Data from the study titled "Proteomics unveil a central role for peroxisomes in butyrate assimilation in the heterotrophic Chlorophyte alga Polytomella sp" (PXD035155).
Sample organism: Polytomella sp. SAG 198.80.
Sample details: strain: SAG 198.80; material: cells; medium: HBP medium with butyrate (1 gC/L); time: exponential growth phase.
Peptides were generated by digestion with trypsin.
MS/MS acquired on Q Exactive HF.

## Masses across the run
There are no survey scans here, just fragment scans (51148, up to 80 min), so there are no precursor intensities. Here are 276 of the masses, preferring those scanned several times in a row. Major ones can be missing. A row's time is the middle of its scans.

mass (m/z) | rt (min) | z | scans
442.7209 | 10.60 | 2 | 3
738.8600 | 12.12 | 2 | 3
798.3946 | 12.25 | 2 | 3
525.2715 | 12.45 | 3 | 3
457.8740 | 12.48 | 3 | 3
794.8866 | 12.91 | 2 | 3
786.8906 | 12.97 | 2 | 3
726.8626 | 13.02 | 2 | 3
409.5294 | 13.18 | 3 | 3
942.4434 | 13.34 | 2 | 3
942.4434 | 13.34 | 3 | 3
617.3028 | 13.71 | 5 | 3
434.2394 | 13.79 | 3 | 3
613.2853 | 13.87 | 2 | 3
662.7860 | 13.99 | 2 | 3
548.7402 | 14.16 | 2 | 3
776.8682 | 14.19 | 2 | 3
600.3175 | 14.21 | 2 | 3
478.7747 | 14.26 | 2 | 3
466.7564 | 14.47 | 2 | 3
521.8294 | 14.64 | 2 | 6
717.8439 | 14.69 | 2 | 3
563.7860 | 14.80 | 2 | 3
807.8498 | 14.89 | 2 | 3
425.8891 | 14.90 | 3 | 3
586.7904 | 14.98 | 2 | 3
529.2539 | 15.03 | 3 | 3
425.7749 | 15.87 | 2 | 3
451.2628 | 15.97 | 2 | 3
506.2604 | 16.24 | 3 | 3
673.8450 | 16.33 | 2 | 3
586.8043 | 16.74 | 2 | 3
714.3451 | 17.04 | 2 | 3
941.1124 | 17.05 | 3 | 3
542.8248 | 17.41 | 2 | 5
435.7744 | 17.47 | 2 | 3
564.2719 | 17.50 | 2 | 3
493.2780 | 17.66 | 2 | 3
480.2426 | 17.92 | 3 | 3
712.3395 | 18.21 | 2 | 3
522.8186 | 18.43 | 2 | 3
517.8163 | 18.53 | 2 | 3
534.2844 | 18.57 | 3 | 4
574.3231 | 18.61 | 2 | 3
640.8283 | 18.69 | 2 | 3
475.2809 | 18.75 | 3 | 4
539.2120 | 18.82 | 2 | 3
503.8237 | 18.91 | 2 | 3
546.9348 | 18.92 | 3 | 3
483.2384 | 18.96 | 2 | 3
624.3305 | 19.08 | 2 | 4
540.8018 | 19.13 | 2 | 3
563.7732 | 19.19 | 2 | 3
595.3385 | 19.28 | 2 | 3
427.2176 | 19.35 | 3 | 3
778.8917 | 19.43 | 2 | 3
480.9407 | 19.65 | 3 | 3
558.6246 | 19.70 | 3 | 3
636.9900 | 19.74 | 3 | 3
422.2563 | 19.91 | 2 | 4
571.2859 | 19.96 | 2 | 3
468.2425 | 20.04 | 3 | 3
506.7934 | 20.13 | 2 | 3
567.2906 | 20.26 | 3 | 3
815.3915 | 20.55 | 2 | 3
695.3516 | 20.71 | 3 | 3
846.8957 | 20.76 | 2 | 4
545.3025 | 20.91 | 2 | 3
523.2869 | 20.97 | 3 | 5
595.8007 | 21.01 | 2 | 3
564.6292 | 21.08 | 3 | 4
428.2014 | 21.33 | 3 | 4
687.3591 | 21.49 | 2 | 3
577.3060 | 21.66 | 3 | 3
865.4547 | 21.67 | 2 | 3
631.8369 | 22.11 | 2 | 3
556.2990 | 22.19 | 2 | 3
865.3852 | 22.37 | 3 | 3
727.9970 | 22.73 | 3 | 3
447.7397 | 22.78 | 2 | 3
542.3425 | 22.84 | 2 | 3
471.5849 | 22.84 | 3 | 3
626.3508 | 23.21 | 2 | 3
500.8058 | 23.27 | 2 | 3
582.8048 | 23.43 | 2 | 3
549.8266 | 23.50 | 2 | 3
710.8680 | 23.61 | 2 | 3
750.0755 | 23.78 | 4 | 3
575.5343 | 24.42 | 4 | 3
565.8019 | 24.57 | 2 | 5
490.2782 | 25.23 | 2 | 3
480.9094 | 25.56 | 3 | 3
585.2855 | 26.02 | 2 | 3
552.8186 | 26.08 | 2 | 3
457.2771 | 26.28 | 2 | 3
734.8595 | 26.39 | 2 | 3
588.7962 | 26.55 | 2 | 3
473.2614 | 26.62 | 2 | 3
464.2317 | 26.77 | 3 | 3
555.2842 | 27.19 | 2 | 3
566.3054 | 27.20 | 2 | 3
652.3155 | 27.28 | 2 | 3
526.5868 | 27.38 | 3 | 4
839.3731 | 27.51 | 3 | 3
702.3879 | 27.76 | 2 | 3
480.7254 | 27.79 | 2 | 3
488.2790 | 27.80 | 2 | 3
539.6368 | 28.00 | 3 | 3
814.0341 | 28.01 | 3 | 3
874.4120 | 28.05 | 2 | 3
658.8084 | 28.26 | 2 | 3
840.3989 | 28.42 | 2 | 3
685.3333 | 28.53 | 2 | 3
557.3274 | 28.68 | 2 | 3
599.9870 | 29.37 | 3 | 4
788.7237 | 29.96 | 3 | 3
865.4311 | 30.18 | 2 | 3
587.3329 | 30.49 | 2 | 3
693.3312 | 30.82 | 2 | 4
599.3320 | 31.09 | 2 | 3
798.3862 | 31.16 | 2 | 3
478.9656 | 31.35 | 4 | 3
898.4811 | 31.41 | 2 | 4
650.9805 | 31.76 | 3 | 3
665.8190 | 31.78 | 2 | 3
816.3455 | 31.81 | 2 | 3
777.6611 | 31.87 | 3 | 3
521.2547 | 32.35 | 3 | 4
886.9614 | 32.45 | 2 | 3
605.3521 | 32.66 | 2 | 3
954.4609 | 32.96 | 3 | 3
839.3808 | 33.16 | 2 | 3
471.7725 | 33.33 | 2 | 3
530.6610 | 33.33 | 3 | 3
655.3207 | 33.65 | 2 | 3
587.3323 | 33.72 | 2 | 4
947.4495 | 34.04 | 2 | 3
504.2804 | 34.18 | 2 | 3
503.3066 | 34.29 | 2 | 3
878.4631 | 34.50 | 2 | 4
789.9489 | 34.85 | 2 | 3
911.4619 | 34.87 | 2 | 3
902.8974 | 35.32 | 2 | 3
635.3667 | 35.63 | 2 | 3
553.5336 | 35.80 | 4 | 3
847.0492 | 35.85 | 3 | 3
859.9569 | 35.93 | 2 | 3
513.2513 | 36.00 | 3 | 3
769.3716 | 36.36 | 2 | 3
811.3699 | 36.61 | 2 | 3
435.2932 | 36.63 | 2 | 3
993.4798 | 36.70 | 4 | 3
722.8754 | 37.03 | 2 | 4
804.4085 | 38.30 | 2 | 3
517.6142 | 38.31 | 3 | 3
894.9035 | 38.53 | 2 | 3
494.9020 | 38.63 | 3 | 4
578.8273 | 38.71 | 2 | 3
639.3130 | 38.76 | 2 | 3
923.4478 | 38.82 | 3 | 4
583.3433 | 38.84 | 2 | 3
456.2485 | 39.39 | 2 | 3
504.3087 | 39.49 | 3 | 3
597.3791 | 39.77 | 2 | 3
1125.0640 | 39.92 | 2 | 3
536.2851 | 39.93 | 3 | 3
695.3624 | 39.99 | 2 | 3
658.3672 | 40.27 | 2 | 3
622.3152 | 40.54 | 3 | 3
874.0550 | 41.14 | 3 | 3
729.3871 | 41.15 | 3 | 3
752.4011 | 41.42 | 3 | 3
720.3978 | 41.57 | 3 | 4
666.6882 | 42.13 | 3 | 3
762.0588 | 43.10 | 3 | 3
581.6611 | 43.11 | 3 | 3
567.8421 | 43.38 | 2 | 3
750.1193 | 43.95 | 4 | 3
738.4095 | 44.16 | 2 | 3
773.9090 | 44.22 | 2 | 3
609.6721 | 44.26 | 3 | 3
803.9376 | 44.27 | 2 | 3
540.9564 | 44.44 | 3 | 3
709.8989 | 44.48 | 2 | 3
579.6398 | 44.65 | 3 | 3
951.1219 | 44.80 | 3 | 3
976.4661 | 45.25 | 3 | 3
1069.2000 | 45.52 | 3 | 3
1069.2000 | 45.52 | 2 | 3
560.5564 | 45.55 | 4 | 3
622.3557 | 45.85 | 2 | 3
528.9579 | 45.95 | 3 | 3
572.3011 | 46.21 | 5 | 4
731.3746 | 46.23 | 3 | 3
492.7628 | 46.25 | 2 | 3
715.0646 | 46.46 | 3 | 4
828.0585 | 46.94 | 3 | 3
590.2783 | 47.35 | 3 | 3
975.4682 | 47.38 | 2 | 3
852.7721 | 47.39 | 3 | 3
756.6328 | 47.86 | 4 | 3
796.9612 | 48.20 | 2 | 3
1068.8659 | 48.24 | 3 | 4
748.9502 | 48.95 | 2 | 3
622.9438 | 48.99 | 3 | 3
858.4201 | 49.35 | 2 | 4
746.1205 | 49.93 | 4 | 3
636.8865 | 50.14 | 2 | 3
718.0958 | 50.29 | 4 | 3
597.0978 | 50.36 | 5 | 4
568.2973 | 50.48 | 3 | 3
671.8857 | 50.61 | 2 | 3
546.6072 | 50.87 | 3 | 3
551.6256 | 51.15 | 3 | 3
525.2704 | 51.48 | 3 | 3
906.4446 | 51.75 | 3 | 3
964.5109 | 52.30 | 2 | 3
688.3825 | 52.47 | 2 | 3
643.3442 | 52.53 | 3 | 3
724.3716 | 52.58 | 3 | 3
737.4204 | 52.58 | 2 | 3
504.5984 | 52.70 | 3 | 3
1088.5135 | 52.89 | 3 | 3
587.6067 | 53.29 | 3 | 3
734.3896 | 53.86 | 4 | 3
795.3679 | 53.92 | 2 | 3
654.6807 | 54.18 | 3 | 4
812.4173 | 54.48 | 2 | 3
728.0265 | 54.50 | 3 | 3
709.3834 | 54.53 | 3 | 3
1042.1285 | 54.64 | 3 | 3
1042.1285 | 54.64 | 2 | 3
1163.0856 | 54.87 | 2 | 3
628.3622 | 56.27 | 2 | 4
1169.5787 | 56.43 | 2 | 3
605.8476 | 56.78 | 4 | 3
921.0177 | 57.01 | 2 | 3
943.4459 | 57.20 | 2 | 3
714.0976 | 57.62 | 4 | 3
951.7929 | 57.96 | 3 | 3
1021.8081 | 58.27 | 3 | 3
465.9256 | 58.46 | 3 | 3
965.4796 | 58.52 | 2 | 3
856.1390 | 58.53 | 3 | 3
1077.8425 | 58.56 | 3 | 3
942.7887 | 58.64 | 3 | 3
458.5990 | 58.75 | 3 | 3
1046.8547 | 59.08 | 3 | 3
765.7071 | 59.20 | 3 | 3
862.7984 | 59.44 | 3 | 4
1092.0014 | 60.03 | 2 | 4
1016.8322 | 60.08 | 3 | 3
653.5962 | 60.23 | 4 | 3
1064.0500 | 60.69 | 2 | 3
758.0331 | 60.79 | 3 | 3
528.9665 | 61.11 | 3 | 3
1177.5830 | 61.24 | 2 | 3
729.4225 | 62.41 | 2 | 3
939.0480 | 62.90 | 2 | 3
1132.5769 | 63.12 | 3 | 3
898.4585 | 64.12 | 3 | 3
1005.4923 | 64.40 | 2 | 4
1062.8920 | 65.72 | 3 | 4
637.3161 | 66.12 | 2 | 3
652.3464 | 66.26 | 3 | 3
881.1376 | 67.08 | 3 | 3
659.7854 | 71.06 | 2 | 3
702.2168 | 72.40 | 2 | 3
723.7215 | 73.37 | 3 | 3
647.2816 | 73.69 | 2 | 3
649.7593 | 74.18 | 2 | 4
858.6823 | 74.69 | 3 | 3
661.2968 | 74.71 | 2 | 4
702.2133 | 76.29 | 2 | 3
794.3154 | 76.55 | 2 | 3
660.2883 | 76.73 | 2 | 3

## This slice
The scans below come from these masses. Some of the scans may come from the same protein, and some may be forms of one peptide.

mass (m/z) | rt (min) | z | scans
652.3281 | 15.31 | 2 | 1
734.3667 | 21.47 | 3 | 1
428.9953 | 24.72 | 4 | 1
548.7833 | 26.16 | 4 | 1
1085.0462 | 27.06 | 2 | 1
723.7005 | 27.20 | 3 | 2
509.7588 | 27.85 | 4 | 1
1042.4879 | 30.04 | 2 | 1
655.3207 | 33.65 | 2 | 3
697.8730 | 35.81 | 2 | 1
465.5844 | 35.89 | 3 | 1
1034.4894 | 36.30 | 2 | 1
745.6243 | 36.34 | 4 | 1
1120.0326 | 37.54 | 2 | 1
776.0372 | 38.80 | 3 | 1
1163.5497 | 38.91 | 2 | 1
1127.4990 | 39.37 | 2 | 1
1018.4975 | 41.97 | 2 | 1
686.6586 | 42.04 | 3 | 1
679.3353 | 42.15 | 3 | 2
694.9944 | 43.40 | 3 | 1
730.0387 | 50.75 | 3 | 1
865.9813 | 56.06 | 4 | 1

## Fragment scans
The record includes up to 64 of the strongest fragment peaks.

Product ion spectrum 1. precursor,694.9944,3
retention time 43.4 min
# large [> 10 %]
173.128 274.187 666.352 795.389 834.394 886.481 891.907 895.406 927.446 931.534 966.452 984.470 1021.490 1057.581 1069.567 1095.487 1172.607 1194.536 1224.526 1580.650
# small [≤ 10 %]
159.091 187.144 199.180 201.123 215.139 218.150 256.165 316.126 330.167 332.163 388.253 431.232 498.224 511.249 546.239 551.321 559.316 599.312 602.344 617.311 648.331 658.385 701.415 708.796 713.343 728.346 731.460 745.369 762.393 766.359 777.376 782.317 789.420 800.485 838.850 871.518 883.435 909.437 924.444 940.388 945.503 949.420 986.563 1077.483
Candidates:
  SIMVWEIEEGNEDYAVAK (confidence 99%)
From: Guanine nucleotide-binding protein subunit beta-like protein (PPAR00522_LOCUS1000, A0A7S0UK89, Polytomella parva)
Peaks accounted for: 159.09 = immonium W, 173.13 = a2, 201.12 = b2, 218.15 = y2, 332.16 = b3, 388.25 = y4, 431.23 = b4, 546.24 = int. MVWE, 551.32 = y5, 617.31 = b5, 648.33 = y6-H2O, 666.35 = y6, 728.35 = b6-H2O, 777.38 = y7-H2O, 795.39 = y7, 909.44 = y8, 949.42 = y9-NH3, 966.45 = y9, 1077.48 = y10-H2O, 1095.49 = y10, 1224.53 = y11
Probable co-eluting peptide: TLDADAVVAAALEK, 2+, precursor 693.88. Ions: 215.14 = b2, 330.17 = b3, 701.42 = y7, 800.49 = y8, 871.52 = y9, 1057.58 = y11, 1172.61 = y12

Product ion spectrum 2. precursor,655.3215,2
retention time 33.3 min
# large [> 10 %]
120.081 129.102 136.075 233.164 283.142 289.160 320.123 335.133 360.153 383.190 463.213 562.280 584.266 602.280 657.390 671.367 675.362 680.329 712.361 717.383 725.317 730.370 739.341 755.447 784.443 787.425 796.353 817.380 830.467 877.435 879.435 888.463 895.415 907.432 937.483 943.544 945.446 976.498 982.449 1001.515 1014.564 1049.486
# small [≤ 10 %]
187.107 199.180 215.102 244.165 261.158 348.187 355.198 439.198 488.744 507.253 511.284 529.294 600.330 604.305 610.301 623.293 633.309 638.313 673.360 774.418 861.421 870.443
Candidates:
  DVLSVAFSSN(+0.98)NR (confidence 65%)
  DVLSVAFSSNN(+0.98)R (confidence 10%)
The site of the modification is ambiguous.
From: Guanine nucleotide-binding protein subunit beta-like protein (PPAR00522_LOCUS1000, A0A7S0UK89, Polytomella parva), if the peptide is right
Peaks accounted for (first sequence): 120.08 = immonium F, 187.11 = a2, 215.10 = b2, 289.16 = y2, 725.32 = y6, 796.35 = y7, 895.42 = y8, 982.45 = y9

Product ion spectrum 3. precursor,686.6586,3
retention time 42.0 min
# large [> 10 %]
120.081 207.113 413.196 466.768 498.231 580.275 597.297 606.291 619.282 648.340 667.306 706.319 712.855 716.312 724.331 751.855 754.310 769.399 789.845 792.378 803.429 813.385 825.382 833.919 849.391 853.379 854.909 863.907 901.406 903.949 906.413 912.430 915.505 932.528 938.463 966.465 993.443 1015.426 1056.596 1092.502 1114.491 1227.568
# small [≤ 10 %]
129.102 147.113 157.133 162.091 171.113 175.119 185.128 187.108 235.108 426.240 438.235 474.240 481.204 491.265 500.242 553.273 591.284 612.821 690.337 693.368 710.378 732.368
Candidates: no confident match

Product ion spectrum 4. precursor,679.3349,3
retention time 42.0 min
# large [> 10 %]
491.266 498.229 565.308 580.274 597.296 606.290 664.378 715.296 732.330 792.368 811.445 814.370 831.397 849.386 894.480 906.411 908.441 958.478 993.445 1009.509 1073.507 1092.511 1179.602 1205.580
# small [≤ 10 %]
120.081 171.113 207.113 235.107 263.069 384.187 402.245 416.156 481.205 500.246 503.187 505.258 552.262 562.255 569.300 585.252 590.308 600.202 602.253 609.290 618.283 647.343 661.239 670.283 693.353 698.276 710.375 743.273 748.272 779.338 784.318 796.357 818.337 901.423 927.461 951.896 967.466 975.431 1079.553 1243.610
Candidates:
  FSPTANNVIVSGGWDNMVK (confidence 99%)
From: Guanine nucleotide-binding protein subunit beta-like protein (PPAR00522_LOCUS1000, A0A7S0UK89, Polytomella parva)
Peaks accounted for: 120.08 = immonium F, 207.11 = a2, 235.11 = b2, 384.19 = int. PTAN, 416.16 = int. WDN, 491.27 = y4, 498.23 = int. PTANN, 597.30 = int. PTANNV, 606.29 = y5, 618.28 = b6, 715.30 = b7-NH3, 732.33 = b7, 792.37 = y6, 814.37 = b8-NH3, 831.40 = b8, 849.39 = y7, 906.41 = y8, 927.46 = b9-NH3, 975.43 = y9-H2O, 993.45 = y9, 1092.51 = y10
Probable co-eluting peptide: LGLDM(+15.99)FVYQVR, 2+, precursor 678.85. Ions: 171.11 = b2, 402.25 = y3, 565.31 = y4, 664.38 = y5, 811.45 = y6, 958.48 = y7, 1073.51 = y8, 1243.61 = y10

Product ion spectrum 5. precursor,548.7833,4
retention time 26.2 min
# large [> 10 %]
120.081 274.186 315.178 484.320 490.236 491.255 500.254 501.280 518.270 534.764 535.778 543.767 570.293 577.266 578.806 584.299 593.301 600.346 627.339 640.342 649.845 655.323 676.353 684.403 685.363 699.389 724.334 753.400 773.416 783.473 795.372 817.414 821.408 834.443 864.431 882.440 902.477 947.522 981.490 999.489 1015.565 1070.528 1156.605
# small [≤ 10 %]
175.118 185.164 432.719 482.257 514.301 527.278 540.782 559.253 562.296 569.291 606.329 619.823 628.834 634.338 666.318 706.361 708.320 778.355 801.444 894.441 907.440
Candidates:
  RFVDHTKDVLSVAFSSNNR (confidence 99%)
From: Guanine nucleotide-binding protein subunit beta-like protein (PPAR00522_LOCUS1000, A0A7S0UK89, Polytomella parva)
Peaks accounted for: 120.08 = immonium F, 175.12 = y1, 490.24 = y4, 491.26 = b8-H2O 2+, 500.25 = b8 2+, 518.27 = b4, 540.78 = b9-H2O 2+, 559.25 = y5-H2O, 577.27 = y5, 606.33 = b10 2+, 627.34 = a5, 649.85 = b11 2+, 655.32 = b5, 699.39 = b12 2+, 724.33 = y6, 778.36 = y7-NH3, 795.37 = y7, 894.44 = y8, 999.49 = b8

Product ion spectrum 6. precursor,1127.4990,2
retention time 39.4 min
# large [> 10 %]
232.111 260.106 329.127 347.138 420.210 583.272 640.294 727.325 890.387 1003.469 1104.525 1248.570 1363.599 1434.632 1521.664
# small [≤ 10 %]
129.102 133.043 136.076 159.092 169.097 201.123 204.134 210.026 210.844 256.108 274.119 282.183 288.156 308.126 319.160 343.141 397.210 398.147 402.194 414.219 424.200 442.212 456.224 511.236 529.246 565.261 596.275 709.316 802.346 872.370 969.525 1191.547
Candidates:
  C(+57.02)VSLSWSADGSTLYSGYTDGK (confidence 99%)
From: Guanine nucleotide-binding protein subunit beta-like protein (PPAR00522_LOCUS1000, A0A7S0UK89, Polytomella parva)
Peaks accounted for: 129.10 = y1-H2O, 133.04 = a1, 136.08 = immonium Y, 159.09 = immonium W, 201.12 = int. SL, 204.13 = y2, 232.11 = a2, 256.11 = int. SW-H2O, 260.11 = b2, 274.12 = int. SW, 288.16 = int. SLS, 308.13 = int. YSG, 319.16 = y3, 329.13 = b3-H2O, 347.14 = b3, 402.19 = y4-H2O, 420.21 = y4, 442.21 = b4-H2O, 529.25 = b5-H2O, 565.26 = y5-H2O, 583.27 = y5, 596.28 = y11 2+, 640.29 = y6, 709.32 = y7-H2O, 727.33 = y7, 802.35 = b7-H2O, 872.37 = y8-H2O, 890.39 = y8, 1003.47 = y9, 1104.53 = y10, 1191.55 = y11, 1248.57 = y12, 1363.60 = y13, 1434.63 = y14, 1521.66 = y15

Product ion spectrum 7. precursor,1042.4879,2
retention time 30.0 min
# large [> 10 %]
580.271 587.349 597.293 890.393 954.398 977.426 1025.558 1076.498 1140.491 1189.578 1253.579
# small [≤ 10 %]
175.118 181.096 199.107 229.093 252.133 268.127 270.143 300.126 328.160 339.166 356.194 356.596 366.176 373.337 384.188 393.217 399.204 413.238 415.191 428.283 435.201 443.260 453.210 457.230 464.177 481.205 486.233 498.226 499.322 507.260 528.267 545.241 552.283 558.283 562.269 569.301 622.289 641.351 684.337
Candidates:
  FSPTANNVIVSGGW(+31.99)DNM(+15.99)VK (confidence 40%)
From: Guanine nucleotide-binding protein subunit beta-like protein (PPAR00522_LOCUS1000, A0A7S0UK89, Polytomella parva), if the peptide is right
Peaks accounted for: 181.10 = int. PT-H2O, 199.11 = int. PT, 229.09 = int. NN, 252.13 = int. PTA-H2O, 270.14 = int. PTA, 328.16 = int. NNV, 384.19 = int. PTAN, 393.22 = y3, 415.19 = b4-H2O, 443.26 = y4-CH4SO, 486.23 = b5-H2O, 507.26 = y4, 622.29 = y5, 954.40 = y8, 977.43 = y9-CH4SO, 1076.50 = y10-CH4SO, 1140.49 = y10, 1189.58 = y11-CH4SO, 1253.58 = y11

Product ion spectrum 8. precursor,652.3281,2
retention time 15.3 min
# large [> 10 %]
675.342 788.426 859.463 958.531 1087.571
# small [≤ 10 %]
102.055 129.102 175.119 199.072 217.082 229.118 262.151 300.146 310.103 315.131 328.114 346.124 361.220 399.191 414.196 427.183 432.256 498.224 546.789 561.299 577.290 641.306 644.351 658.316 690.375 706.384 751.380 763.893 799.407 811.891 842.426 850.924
Candidates:
  EEKERVEQEK (confidence 35%)
  NSNISINSGLER (confidence 15%)
The fragments do not clearly separate these candidates.
From: Uncharacterized protein (PPAR00522_LOCUS10736, A0A7S0V589, Polytomella parva), if the peptide is right
Peaks accounted for (first sequence): 102.06 = a1, 129.10 = y1-H2O, 498.22 = b4-H2O, 788.43 = y6

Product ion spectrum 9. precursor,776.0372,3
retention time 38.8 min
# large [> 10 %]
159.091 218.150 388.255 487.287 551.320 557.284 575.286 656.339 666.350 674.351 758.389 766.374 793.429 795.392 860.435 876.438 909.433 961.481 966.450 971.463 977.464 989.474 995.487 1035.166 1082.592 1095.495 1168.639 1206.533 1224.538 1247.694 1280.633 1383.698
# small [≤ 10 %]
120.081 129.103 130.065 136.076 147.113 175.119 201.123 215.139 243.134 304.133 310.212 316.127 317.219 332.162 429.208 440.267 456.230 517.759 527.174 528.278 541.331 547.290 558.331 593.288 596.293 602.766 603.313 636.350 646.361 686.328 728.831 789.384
Compared with scan 1, this peptide measures about 243.13 Da heavier. Recurring here: that scan's y4, y5, y6, y7, y8, y9, y10 and y11. Moved by the same mass: scan 1's b3 to 575.29 (b5 here), b4 to 674.35 (b6 here), b5 to 860.44 (b7 here).
Candidates:
  DKSIMVWEIEEGNEDYAVAK (confidence 99%)
From: Guanine nucleotide-binding protein subunit beta-like protein (PPAR00522_LOCUS1000, A0A7S0UK89, Polytomella parva)
Peaks accounted for: 129.10 = y1-H2O, 136.08 = immonium Y, 147.11 = y1, 159.09 = immonium W, 201.12 = y2-NH3, 215.14 = int. EI-CO, 218.15 = y2, 243.13 = int. EI, 316.13 = int. WE, 317.22 = y3, 332.16 = int. SIM, 388.26 = y4, 528.28 = int. VWEI, 547.29 = a5, 551.32 = y5, 575.29 = b5, 646.36 = a6, 656.34 = b6-H2O, 666.35 = y6, 674.35 = b6, 795.39 = y7, 860.44 = b7, 909.43 = y8, 961.48 = a8, 966.45 = y9, 971.46 = b8-H2O, 989.47 = b8, 1095.50 = y10, 1206.53 = y11-H2O, 1224.54 = y11

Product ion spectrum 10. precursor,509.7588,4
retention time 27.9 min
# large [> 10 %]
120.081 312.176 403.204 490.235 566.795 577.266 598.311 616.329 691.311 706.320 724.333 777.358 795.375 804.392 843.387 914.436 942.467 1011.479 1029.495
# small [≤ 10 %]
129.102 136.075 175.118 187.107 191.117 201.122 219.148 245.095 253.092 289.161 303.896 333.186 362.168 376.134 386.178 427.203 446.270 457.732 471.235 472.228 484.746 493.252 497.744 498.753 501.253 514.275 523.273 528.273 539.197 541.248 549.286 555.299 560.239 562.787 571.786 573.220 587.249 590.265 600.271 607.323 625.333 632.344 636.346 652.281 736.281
Against scan 5, the neutral mass is about 156.10 Da lighter. Recurring here: that scan's y1, y4, y5, y6 and y7. Moved by the same mass, divided by the ion's charge: scan 5's b4 to 362.17 (b3 here), b8 to 843.39 (b7 here), b10 2+ to 528.27 (b9 2+ here), b11 2+ to 571.79 (b10 2+ here).
Candidates:
  FVDHTKDVLSVAFSSNNR (confidence 99%)
From: Guanine nucleotide-binding protein subunit beta-like protein (PPAR00522_LOCUS1000, A0A7S0UK89, Polytomella parva)
Peaks accounted for: 120.08 = immonium F, 175.12 = y1, 187.11 = int. SV, 201.12 = int. LS, 219.15 = a2, 253.09 = int. DH, 289.16 = y2, 362.17 = b3, 386.18 = y3-NH3, 403.20 = y3, 472.23 = y4-H2O, 490.24 = y4, 528.27 = b9 2+, 560.24 = y5-NH3, 562.79 = b10-H2O 2+, 571.79 = b10 2+, 577.27 = y5, 600.27 = b5, 706.32 = y6-H2O, 724.33 = y6, 777.36 = y7-H2O, 795.38 = y7, 843.39 = b7, 942.47 = b8

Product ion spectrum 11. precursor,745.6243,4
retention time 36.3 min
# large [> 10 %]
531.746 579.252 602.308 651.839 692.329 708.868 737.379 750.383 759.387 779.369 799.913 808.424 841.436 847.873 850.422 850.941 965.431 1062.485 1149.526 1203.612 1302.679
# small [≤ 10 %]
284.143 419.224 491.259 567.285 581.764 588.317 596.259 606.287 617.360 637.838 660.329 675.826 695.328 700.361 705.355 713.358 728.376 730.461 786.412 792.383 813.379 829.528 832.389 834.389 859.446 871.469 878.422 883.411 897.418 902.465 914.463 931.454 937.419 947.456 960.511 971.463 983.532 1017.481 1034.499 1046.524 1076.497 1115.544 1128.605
Candidates:
  KLFDLAGHTGYVNTVTISPDASLC(+57.02)ASGGK (confidence 99%)
From: Guanine nucleotide-binding protein subunit beta-like protein (PPAR00522_LOCUS1000, A0A7S0UK89, Polytomella parva)
Peaks accounted for: 419.22 = y5, 531.75 = y11 2+, 579.25 = y6, 602.31 = b11 2+, 617.36 = b5, 651.84 = b12 2+, 692.33 = y7, 700.36 = b13-NH3 2+, 708.87 = b13 2+, 750.38 = b14-H2O 2+, 759.39 = b14 2+, 779.37 = y8, 799.91 = b15-H2O 2+, 832.39 = y9-H2O, 850.94 = b16-NH3 2+, 859.45 = b16 2+, 965.43 = y10, 983.53 = b9, 1062.49 = y11, 1149.53 = y12, 1203.61 = b11, 1302.68 = b12

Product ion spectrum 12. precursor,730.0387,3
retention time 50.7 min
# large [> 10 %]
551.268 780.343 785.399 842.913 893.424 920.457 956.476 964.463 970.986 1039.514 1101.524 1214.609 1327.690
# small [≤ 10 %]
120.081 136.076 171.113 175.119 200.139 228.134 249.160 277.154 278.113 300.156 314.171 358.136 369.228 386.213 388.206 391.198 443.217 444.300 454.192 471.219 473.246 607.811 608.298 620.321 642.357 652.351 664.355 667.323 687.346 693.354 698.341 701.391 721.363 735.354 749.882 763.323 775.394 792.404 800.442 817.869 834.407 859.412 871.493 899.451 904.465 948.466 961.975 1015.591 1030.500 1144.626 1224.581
Candidates:
  LYNLDAGNIIHALC(+57.02)FSPNR (confidence 99%)
From: Guanine nucleotide-binding protein subunit beta-like protein (PPAR00522_LOCUS1000, A0A7S0UK89, Polytomella parva)
Peaks accounted for: 120.08 = immonium F, 136.08 = immonium Y, 175.12 = y1, 200.14 = int. NL-CO, 228.13 = int. NL, 249.16 = a2, 277.15 = b2, 278.11 = int. YN, 300.16 = int. LDA, 358.14 = int. DAGN, 386.21 = y3, 391.20 = b3, 473.25 = y4, 551.27 = y9 2+, 607.81 = y10 2+, 620.32 = y5, 664.36 = y11 2+, 721.36 = y12 2+, 749.88 = y13 2+, 763.32 = y6-NH3, 780.34 = y6, 785.40 = y14 2+, 834.41 = y15-NH3 2+, 842.91 = y15 2+, 893.42 = y7, 899.45 = y16 2+, 956.48 = y17 2+, 964.46 = y8, 1101.52 = y9, 1214.61 = y10, 1327.69 = y11

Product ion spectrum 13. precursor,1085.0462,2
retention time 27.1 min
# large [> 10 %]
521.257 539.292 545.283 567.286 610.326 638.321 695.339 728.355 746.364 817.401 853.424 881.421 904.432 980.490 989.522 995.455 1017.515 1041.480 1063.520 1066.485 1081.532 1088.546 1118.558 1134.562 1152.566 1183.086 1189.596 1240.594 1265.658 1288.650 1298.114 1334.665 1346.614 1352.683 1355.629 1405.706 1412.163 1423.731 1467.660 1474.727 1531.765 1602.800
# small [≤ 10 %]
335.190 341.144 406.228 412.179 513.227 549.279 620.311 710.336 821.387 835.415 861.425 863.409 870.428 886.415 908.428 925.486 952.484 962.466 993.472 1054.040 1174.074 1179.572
Candidates:
  ATLSGHAGWVTAISAPQDATSK (confidence 99%)
From: Guanine nucleotide-binding protein subunit beta-like protein (PPAR00522_LOCUS1000, A0A7S0UK89, Polytomella parva)
Peaks accounted for: 335.19 = y3, 341.14 = int. PQD, 406.23 = y4, 412.18 = int. APQD, 513.23 = int. PQDAT, 521.26 = y5, 539.29 = a6, 549.28 = b6-H2O, 567.29 = b6, 610.33 = a7, 620.31 = b7-H2O, 638.32 = b7, 695.34 = b8, 728.36 = y7-H2O, 746.36 = y7, 817.40 = y8, 853.42 = a9, 861.43 = y17-H2O 2+, 863.41 = b9-H2O, 870.43 = y17 2+, 881.42 = b9, 886.42 = y9-H2O, 904.43 = y9, 962.47 = b10-H2O, 980.49 = b10, 1017.52 = y10, 1063.52 = b11-H2O, 1081.53 = b11, 1088.55 = y11, 1134.56 = b12-H2O, 1152.57 = b12, 1189.60 = y12, 1265.66 = b13, 1288.65 = y13, 1334.67 = b14-H2O, 1352.68 = b14, 1405.71 = b15-H2O, 1423.73 = b15, 1474.73 = y14, 1531.77 = y15, 1602.80 = y16

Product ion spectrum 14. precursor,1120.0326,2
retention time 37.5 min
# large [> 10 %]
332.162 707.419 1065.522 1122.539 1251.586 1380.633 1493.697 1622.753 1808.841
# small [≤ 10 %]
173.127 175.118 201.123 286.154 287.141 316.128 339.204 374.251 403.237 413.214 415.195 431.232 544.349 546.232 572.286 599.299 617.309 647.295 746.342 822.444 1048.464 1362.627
Compared with scan 1, the neutral mass is about 156.09 Da heavier. Shared peaks include that scan's b2, b3, b4 and b5. Shifted by that mass: that scan's y4 to 544.35 (y5 here), y5 to 707.42 (y6 here), y6 to 822.44 (y7 here), y8 to 1065.52 (y9 here), y9 to 1122.54 (y10 here).
Candidates:
  SIMVWEIEEGNEDYAVAKR (confidence 99%)
From: Guanine nucleotide-binding protein subunit beta-like protein (PPAR00522_LOCUS1000, A0A7S0UK89, Polytomella parva)
Peaks accounted for: 173.13 = a2, 175.12 = y1, 201.12 = b2, 286.15 = int. VW, 316.13 = int. WE, 332.16 = b3, 374.25 = y3, 403.24 = a4, 413.21 = b4-H2O, 415.20 = int. VWE, 431.23 = b4, 544.35 = y5, 546.23 = int. MVWE, 599.30 = b5-H2O, 617.31 = b5, 707.42 = y6, 746.34 = b6, 822.44 = y7, 1065.52 = y9, 1122.54 = y10, 1251.59 = y11, 1362.63 = y12-H2O, 1380.63 = y12, 1493.70 = y13, 1622.75 = y14, 1808.84 = y15

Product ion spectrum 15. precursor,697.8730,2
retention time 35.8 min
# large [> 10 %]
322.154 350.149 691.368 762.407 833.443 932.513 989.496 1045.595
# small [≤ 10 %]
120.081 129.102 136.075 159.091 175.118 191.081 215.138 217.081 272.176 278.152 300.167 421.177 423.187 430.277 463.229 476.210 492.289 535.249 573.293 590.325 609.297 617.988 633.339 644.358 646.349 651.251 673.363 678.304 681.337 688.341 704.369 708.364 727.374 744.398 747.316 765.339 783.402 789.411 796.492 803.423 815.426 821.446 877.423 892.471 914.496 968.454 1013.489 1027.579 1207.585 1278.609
Candidates:
  YWLVAATQSSIR (confidence 99%)
From: Guanine nucleotide-binding protein subunit beta-like protein (PPAR00522_LOCUS1000, A0A7S0UK89, Polytomella parva)
Peaks accounted for: 136.08 = immonium Y, 159.09 = immonium W, 175.12 = y1, 272.18 = int. WL-CO, 300.17 = int. WL, 322.15 = a2, 350.15 = b2, 463.23 = b3, 573.29 = y5-NH3, 590.33 = y5, 633.34 = b5, 673.36 = y6-H2O, 691.37 = y6, 704.37 = b6, 744.40 = y7-H2O, 762.41 = y7, 815.43 = y8-H2O, 833.44 = y8, 914.50 = y9-H2O, 932.51 = y9, 1027.58 = y10-H2O, 1045.60 = y10

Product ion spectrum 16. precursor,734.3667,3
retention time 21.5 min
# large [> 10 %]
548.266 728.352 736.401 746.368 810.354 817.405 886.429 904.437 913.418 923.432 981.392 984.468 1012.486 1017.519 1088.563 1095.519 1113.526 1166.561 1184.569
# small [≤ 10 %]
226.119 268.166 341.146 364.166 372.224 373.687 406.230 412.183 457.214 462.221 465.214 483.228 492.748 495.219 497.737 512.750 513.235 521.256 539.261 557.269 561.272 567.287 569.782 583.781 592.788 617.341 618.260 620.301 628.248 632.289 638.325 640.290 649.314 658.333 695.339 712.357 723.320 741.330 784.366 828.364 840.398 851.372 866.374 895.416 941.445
Relative to scan 13, this peptide measures about 32.00 Da heavier. The peaks in common include that scan's b8, y4, y5, y7, y8, y9, y10 and y11. Shifted by that mass, divided by the ion's charge: scan 13's b9 to 913.42, b10 to 1012.49, b11 to 1113.53, b12 to 1184.57, y17 2+ to 886.43.
Candidates:
  ATLSGHAGW(+31.99)VTAISAPQDATSK (confidence 90%)
From: Guanine nucleotide-binding protein subunit beta-like protein (PPAR00522_LOCUS1000, A0A7S0UK89, Polytomella parva)
Peaks accounted for: 226.12 = int. PQ, 268.17 = b3-H2O, 341.15 = int. PQD, 373.69 = y7 2+, 406.23 = y4, 412.18 = int. APQD, 457.21 = b9 2+, 497.74 = b10-H2O 2+, 521.26 = y5, 548.27 = b11-H2O 2+, 557.27 = b11 2+, 567.29 = b6, 583.78 = b12-H2O 2+, 592.79 = b12 2+, 632.29 = y6-NH3, 638.33 = b7, 649.31 = y6, 695.34 = b8, 746.37 = y7, 817.41 = y8, 886.43 = y17 2+, 904.44 = y9, 913.42 = b9, 984.47 = b20 2+, 1012.49 = b10, 1017.52 = y10, 1088.56 = y11, 1095.52 = b11-H2O, 1113.53 = b11, 1166.56 = b12-H2O, 1184.57 = b12

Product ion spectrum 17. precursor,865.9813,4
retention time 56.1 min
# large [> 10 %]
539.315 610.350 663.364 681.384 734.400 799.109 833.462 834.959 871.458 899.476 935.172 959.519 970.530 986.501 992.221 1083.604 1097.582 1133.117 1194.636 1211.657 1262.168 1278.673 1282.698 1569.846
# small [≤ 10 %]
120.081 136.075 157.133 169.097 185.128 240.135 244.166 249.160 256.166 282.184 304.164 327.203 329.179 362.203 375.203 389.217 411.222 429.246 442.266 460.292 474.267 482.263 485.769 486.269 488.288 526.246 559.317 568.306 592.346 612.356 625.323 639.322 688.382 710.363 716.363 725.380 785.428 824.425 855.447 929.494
Candidates: none found

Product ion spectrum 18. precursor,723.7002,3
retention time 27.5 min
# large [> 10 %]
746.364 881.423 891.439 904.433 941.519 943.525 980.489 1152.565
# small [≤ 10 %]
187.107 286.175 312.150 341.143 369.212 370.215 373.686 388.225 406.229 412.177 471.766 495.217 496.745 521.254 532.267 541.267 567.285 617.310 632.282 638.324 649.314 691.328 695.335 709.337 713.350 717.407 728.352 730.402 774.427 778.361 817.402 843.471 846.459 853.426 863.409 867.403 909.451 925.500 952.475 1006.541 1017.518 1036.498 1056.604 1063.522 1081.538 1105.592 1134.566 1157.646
The same neutral mass as scan 13, at another charge and at about the same time. Recurring here: that scan's b11, b12, y4, y5, y7, y8, y9 and y10.
Candidates:
  ATLSGHAGWVTAISAPQDATSK (confidence 99%)
From: Guanine nucleotide-binding protein subunit beta-like protein (PPAR00522_LOCUS1000, A0A7S0UK89, Polytomella parva)
Peaks accounted for: 286.18 = b3, 341.14 = int. PQD, 369.21 = int. ISAP, 373.69 = y7 2+, 406.23 = y4, 521.25 = y5, 532.27 = b11-H2O 2+, 541.27 = b11 2+, 567.29 = b6, 632.28 = y6-NH3, 638.32 = b7, 649.31 = y6, 728.35 = y7-H2O, 746.36 = y7, 817.40 = y8, 853.43 = a9, 863.41 = b9-H2O, 881.42 = b9, 904.43 = y9, 980.49 = b10, 1017.52 = y10, 1063.52 = b11-H2O, 1081.54 = b11, 1134.57 = b12-H2O, 1152.57 = b12

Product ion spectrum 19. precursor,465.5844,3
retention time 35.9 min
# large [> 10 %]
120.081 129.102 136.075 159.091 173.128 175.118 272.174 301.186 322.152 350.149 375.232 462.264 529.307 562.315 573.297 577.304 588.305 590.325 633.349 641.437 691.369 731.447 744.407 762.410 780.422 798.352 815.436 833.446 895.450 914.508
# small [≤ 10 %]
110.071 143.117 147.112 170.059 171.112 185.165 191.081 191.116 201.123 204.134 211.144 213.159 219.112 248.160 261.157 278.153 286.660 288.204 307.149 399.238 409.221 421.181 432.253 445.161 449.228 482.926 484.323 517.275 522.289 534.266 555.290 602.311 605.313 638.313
Same neutral mass as scan 15, in a different charge state and at about the same time. Shared peaks include scan 15's b2, b5, y1, y5, y6, y7 and y8.
Candidates:
  YWLVAATQSSIR (confidence 99%)
From: Guanine nucleotide-binding protein subunit beta-like protein (PPAR00522_LOCUS1000, A0A7S0UK89, Polytomella parva)
Peaks accounted for: 136.08 = immonium Y, 143.12 = int. VA-CO, 159.09 = immonium W, 171.11 = int. VA, 173.13 = int. SI-CO, 175.12 = y1, 185.17 = int. LV-CO, 201.12 = int. SI, 213.16 = int. LV, 286.66 = y5-H2O 2+, 288.20 = y2, 322.15 = a2, 350.15 = b2, 375.23 = y3, 399.24 = int. WLV, 462.26 = y4, 573.30 = y5-NH3, 590.33 = y5, 633.35 = b5, 691.37 = y6, 744.41 = y7-H2O, 762.41 = y7, 815.44 = y8-H2O, 833.45 = y8, 914.51 = y9-H2O

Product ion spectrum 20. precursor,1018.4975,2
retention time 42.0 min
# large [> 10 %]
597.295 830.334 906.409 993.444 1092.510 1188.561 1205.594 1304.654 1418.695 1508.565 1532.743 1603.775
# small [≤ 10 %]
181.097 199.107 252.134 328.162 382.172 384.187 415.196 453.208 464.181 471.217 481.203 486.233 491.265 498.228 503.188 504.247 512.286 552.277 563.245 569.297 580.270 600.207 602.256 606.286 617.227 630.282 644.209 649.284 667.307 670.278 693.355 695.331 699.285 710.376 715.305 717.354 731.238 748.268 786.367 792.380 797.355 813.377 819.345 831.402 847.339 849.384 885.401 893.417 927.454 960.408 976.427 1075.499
The same neutral mass as scan 4, in a different charge state and at about the same time. Recurring here: that scan's b8, y4, y5, y6, y7, y8, y9 and y10.
Candidates:
  FSPTANNVIVSGGWDNMVK (confidence 99%)
From: Guanine nucleotide-binding protein subunit beta-like protein (PPAR00522_LOCUS1000, A0A7S0UK89, Polytomella parva)
Peaks accounted for: 181.10 = int. PT-H2O, 199.11 = int. PT, 328.16 = int. NNV, 384.19 = int. PTAN, 415.20 = b4-H2O, 486.23 = b5-H2O, 491.27 = y4, 498.23 = int. PTANN, 504.25 = b5, 597.30 = int. PTANNV, 606.29 = y5, 715.31 = b7-NH3, 792.38 = y6, 813.38 = b8-H2O, 831.40 = b8, 849.38 = y7, 906.41 = y8, 927.45 = b9-NH3, 976.43 = y9-NH3, 993.44 = y9, 1075.50 = y10-NH3, 1092.51 = y10, 1188.56 = y11-NH3, 1205.59 = y11, 1304.65 = y12, 1418.70 = y13, 1532.74 = y14, 1603.78 = y15

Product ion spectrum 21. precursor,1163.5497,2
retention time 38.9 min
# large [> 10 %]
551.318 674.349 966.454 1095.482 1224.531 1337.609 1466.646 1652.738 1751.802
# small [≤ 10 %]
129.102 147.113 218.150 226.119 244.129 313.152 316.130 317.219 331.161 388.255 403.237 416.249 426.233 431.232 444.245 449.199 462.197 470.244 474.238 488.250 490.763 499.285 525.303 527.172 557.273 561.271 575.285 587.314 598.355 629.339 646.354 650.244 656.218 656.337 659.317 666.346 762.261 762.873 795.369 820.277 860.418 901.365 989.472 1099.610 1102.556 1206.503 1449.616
Same neutral mass as scan 9, at another charge and at about the same time. Shared peaks include that scan's y2, y3, y4, y5, y6, y9, y10 and y11.
Candidates:
  DKSIMVWEIEEGNEDYAVAK (confidence 99%)
From: Guanine nucleotide-binding protein subunit beta-like protein (PPAR00522_LOCUS1000, A0A7S0UK89, Polytomella parva)
Peaks accounted for: 129.10 = y1-H2O, 147.11 = y1, 218.15 = y2, 226.12 = b2-H2O, 244.13 = b2, 313.15 = b3-H2O, 316.13 = int. WE, 317.22 = y3, 331.16 = b3, 388.26 = y4, 416.25 = a4, 426.23 = b4-H2O, 431.23 = int. SIMV, 444.25 = b4, 449.20 = int. DYAV, 551.32 = y5, 557.27 = b5-H2O, 575.29 = b5, 646.35 = a6, 656.34 = b6-H2O, 666.35 = y6, 674.35 = b6, 966.45 = y9, 989.47 = b8, 1095.48 = y10, 1102.56 = b9, 1224.53 = y11, 1337.61 = y12, 1466.65 = y13, 1652.74 = y14, 1751.80 = y15

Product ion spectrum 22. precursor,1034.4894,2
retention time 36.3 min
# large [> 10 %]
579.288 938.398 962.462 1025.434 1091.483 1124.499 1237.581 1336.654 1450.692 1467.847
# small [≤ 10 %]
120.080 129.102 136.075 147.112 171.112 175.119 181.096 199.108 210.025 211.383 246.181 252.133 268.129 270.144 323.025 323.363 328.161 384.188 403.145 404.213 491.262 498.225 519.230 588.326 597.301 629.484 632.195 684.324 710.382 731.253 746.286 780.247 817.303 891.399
Compared with scan 4, this peptide measures about 31.98 Da heavier. Shared peaks include scan 4's y4. Shifted by that mass: scan 4's y8 to 938.40, y9 to 1025.43, y10 to 1124.50.
Candidates:
  FSPTANNVIVSGGW(+31.99)DNMVK (confidence 85%)
From: Guanine nucleotide-binding protein subunit beta-like protein (PPAR00522_LOCUS1000, A0A7S0UK89, Polytomella parva)
Peaks accounted for: 120.08 = immonium F, 129.10 = y1-H2O, 147.11 = y1, 171.11 = int. PT-CO, 181.10 = int. PT-H2O, 199.11 = int. PT, 246.18 = y2, 252.13 = int. PTA-H2O, 270.14 = int. PTA, 328.16 = int. NNV, 384.19 = int. PTAN, 491.26 = y4, 498.23 = int. PTANN, 597.30 = int. PTANNV, 938.40 = y8, 1025.43 = y9, 1124.50 = y10, 1237.58 = y11, 1336.65 = y12, 1450.69 = y13

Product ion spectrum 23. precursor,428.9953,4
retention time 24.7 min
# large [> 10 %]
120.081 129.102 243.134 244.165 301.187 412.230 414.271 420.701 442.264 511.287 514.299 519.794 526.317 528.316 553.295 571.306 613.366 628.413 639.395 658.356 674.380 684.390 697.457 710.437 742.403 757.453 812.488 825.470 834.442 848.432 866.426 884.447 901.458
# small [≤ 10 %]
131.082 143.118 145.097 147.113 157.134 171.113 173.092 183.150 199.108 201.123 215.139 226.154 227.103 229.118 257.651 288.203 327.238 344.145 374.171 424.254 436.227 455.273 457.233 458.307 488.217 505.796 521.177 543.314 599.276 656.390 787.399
Candidates:
  KVVDELKPEFNLGPK (confidence 99%)
From: Guanine nucleotide-binding protein subunit beta-like protein (PPAR00522_LOCUS1000, A0A7S0UK89, Polytomella parva)
Peaks accounted for: 120.08 = immonium F, 129.10 = y1-H2O, 143.12 = int. LG-CO, 147.11 = y1, 171.11 = int. LG, 199.11 = int. PE-CO, 215.14 = int. EL-CO, 226.15 = y2-H2O, 227.10 = int. PE, 243.13 = int. EL, 244.17 = y2, 301.19 = y3, 327.24 = b3, 344.15 = int. VDE, 374.17 = int. PEF, 414.27 = y4, 424.25 = b4-H2O, 442.26 = b4, 455.27 = b8 2+, 488.22 = int. PEFN, 511.29 = y5-NH3, 519.79 = b9 2+, 528.32 = y5, 543.31 = a5, 553.30 = b5-H2O, 571.31 = b5, 658.36 = y6-NH3, 684.39 = b6, 787.40 = y7-NH3, 812.49 = b7, 884.45 = y8-NH3

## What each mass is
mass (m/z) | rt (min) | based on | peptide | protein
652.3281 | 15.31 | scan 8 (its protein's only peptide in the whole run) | EEKERVEQEK (only a guess) | Uncharacterized protein (A0A7S0V589), if the peptide is right (rests on one peptide)
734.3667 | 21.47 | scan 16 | ATLSGHAGW(+31.99)VTAISAPQDATSK | Guanine nucleotide-binding protein subunit beta-like protein (A0A7S0UK89)
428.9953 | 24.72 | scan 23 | KVVDELKPEFNLGPK | Guanine nucleotide-binding protein subunit beta-like protein (A0A7S0UK89)
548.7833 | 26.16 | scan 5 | RFVDHTKDVLSVAFSSNNR | Guanine nucleotide-binding protein subunit beta-like protein (A0A7S0UK89)
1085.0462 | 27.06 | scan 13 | ATLSGHAGWVTAISAPQDATSK | Guanine nucleotide-binding protein subunit beta-like protein (A0A7S0UK89)
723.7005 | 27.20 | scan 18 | ATLSGHAGWVTAISAPQDATSK | Guanine nucleotide-binding protein subunit beta-like protein (A0A7S0UK89)
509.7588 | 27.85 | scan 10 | FVDHTKDVLSVAFSSNNR | Guanine nucleotide-binding protein subunit beta-like protein (A0A7S0UK89)
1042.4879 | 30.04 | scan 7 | FSPTANNVIVSGGW(+31.99)DNM(+15.99)VK (only a guess) | Guanine nucleotide-binding protein subunit beta-like protein (A0A7S0UK89), if the peptide is right
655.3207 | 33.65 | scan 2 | DVLSVAFSSN(+0.98)NR (uncertain) | Guanine nucleotide-binding protein subunit beta-like protein (A0A7S0UK89), if the peptide is right
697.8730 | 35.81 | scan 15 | YWLVAATQSSIR | Guanine nucleotide-binding protein subunit beta-like protein (A0A7S0UK89)
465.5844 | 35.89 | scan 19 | YWLVAATQSSIR | Guanine nucleotide-binding protein subunit beta-like protein (A0A7S0UK89)
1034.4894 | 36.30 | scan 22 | FSPTANNVIVSGGW(+31.99)DNMVK | Guanine nucleotide-binding protein subunit beta-like protein (A0A7S0UK89)
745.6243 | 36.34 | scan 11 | KLFDLAGHTGYVNTVTISPDASLC(+57.02)ASGGK | Guanine nucleotide-binding protein subunit beta-like protein (A0A7S0UK89)
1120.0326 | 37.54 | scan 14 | SIMVWEIEEGNEDYAVAKR | Guanine nucleotide-binding protein subunit beta-like protein (A0A7S0UK89)
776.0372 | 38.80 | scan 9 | DKSIMVWEIEEGNEDYAVAK | Guanine nucleotide-binding protein subunit beta-like protein (A0A7S0UK89)
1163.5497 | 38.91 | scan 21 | DKSIMVWEIEEGNEDYAVAK | Guanine nucleotide-binding protein subunit beta-like protein (A0A7S0UK89)
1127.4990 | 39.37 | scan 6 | C(+57.02)VSLSWSADGSTLYSGYTDGK | Guanine nucleotide-binding protein subunit beta-like protein (A0A7S0UK89)
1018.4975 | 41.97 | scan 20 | FSPTANNVIVSGGWDNMVK | Guanine nucleotide-binding protein subunit beta-like protein (A0A7S0UK89)
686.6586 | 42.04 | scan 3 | unlabelled | -
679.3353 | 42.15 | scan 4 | FSPTANNVIVSGGWDNMVK | Guanine nucleotide-binding protein subunit beta-like protein (A0A7S0UK89)
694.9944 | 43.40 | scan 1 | SIMVWEIEEGNEDYAVAK | Guanine nucleotide-binding protein subunit beta-like protein (A0A7S0UK89)
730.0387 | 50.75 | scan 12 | LYNLDAGNIIHALC(+57.02)FSPNR | Guanine nucleotide-binding protein subunit beta-like protein (A0A7S0UK89)
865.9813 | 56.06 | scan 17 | unlabelled | -

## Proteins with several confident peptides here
- Scans 1, 4, 5, 6, 9, 10, 11, 12, 13, 14, 15, 16, 18, 19, 20, 21, 22 and 23: 12 peptides of Guanine nucleotide-binding protein subunit beta-like protein (PPAR00522_LOCUS1000, A0A7S0UK89, Polytomella parva). These scans cover residues 9-30, 38-58, 101-119, 159-177, 186-214, 229-259, 267-281 and 287-307 of its 318 residues. Scans 2 and 7 may belong here too.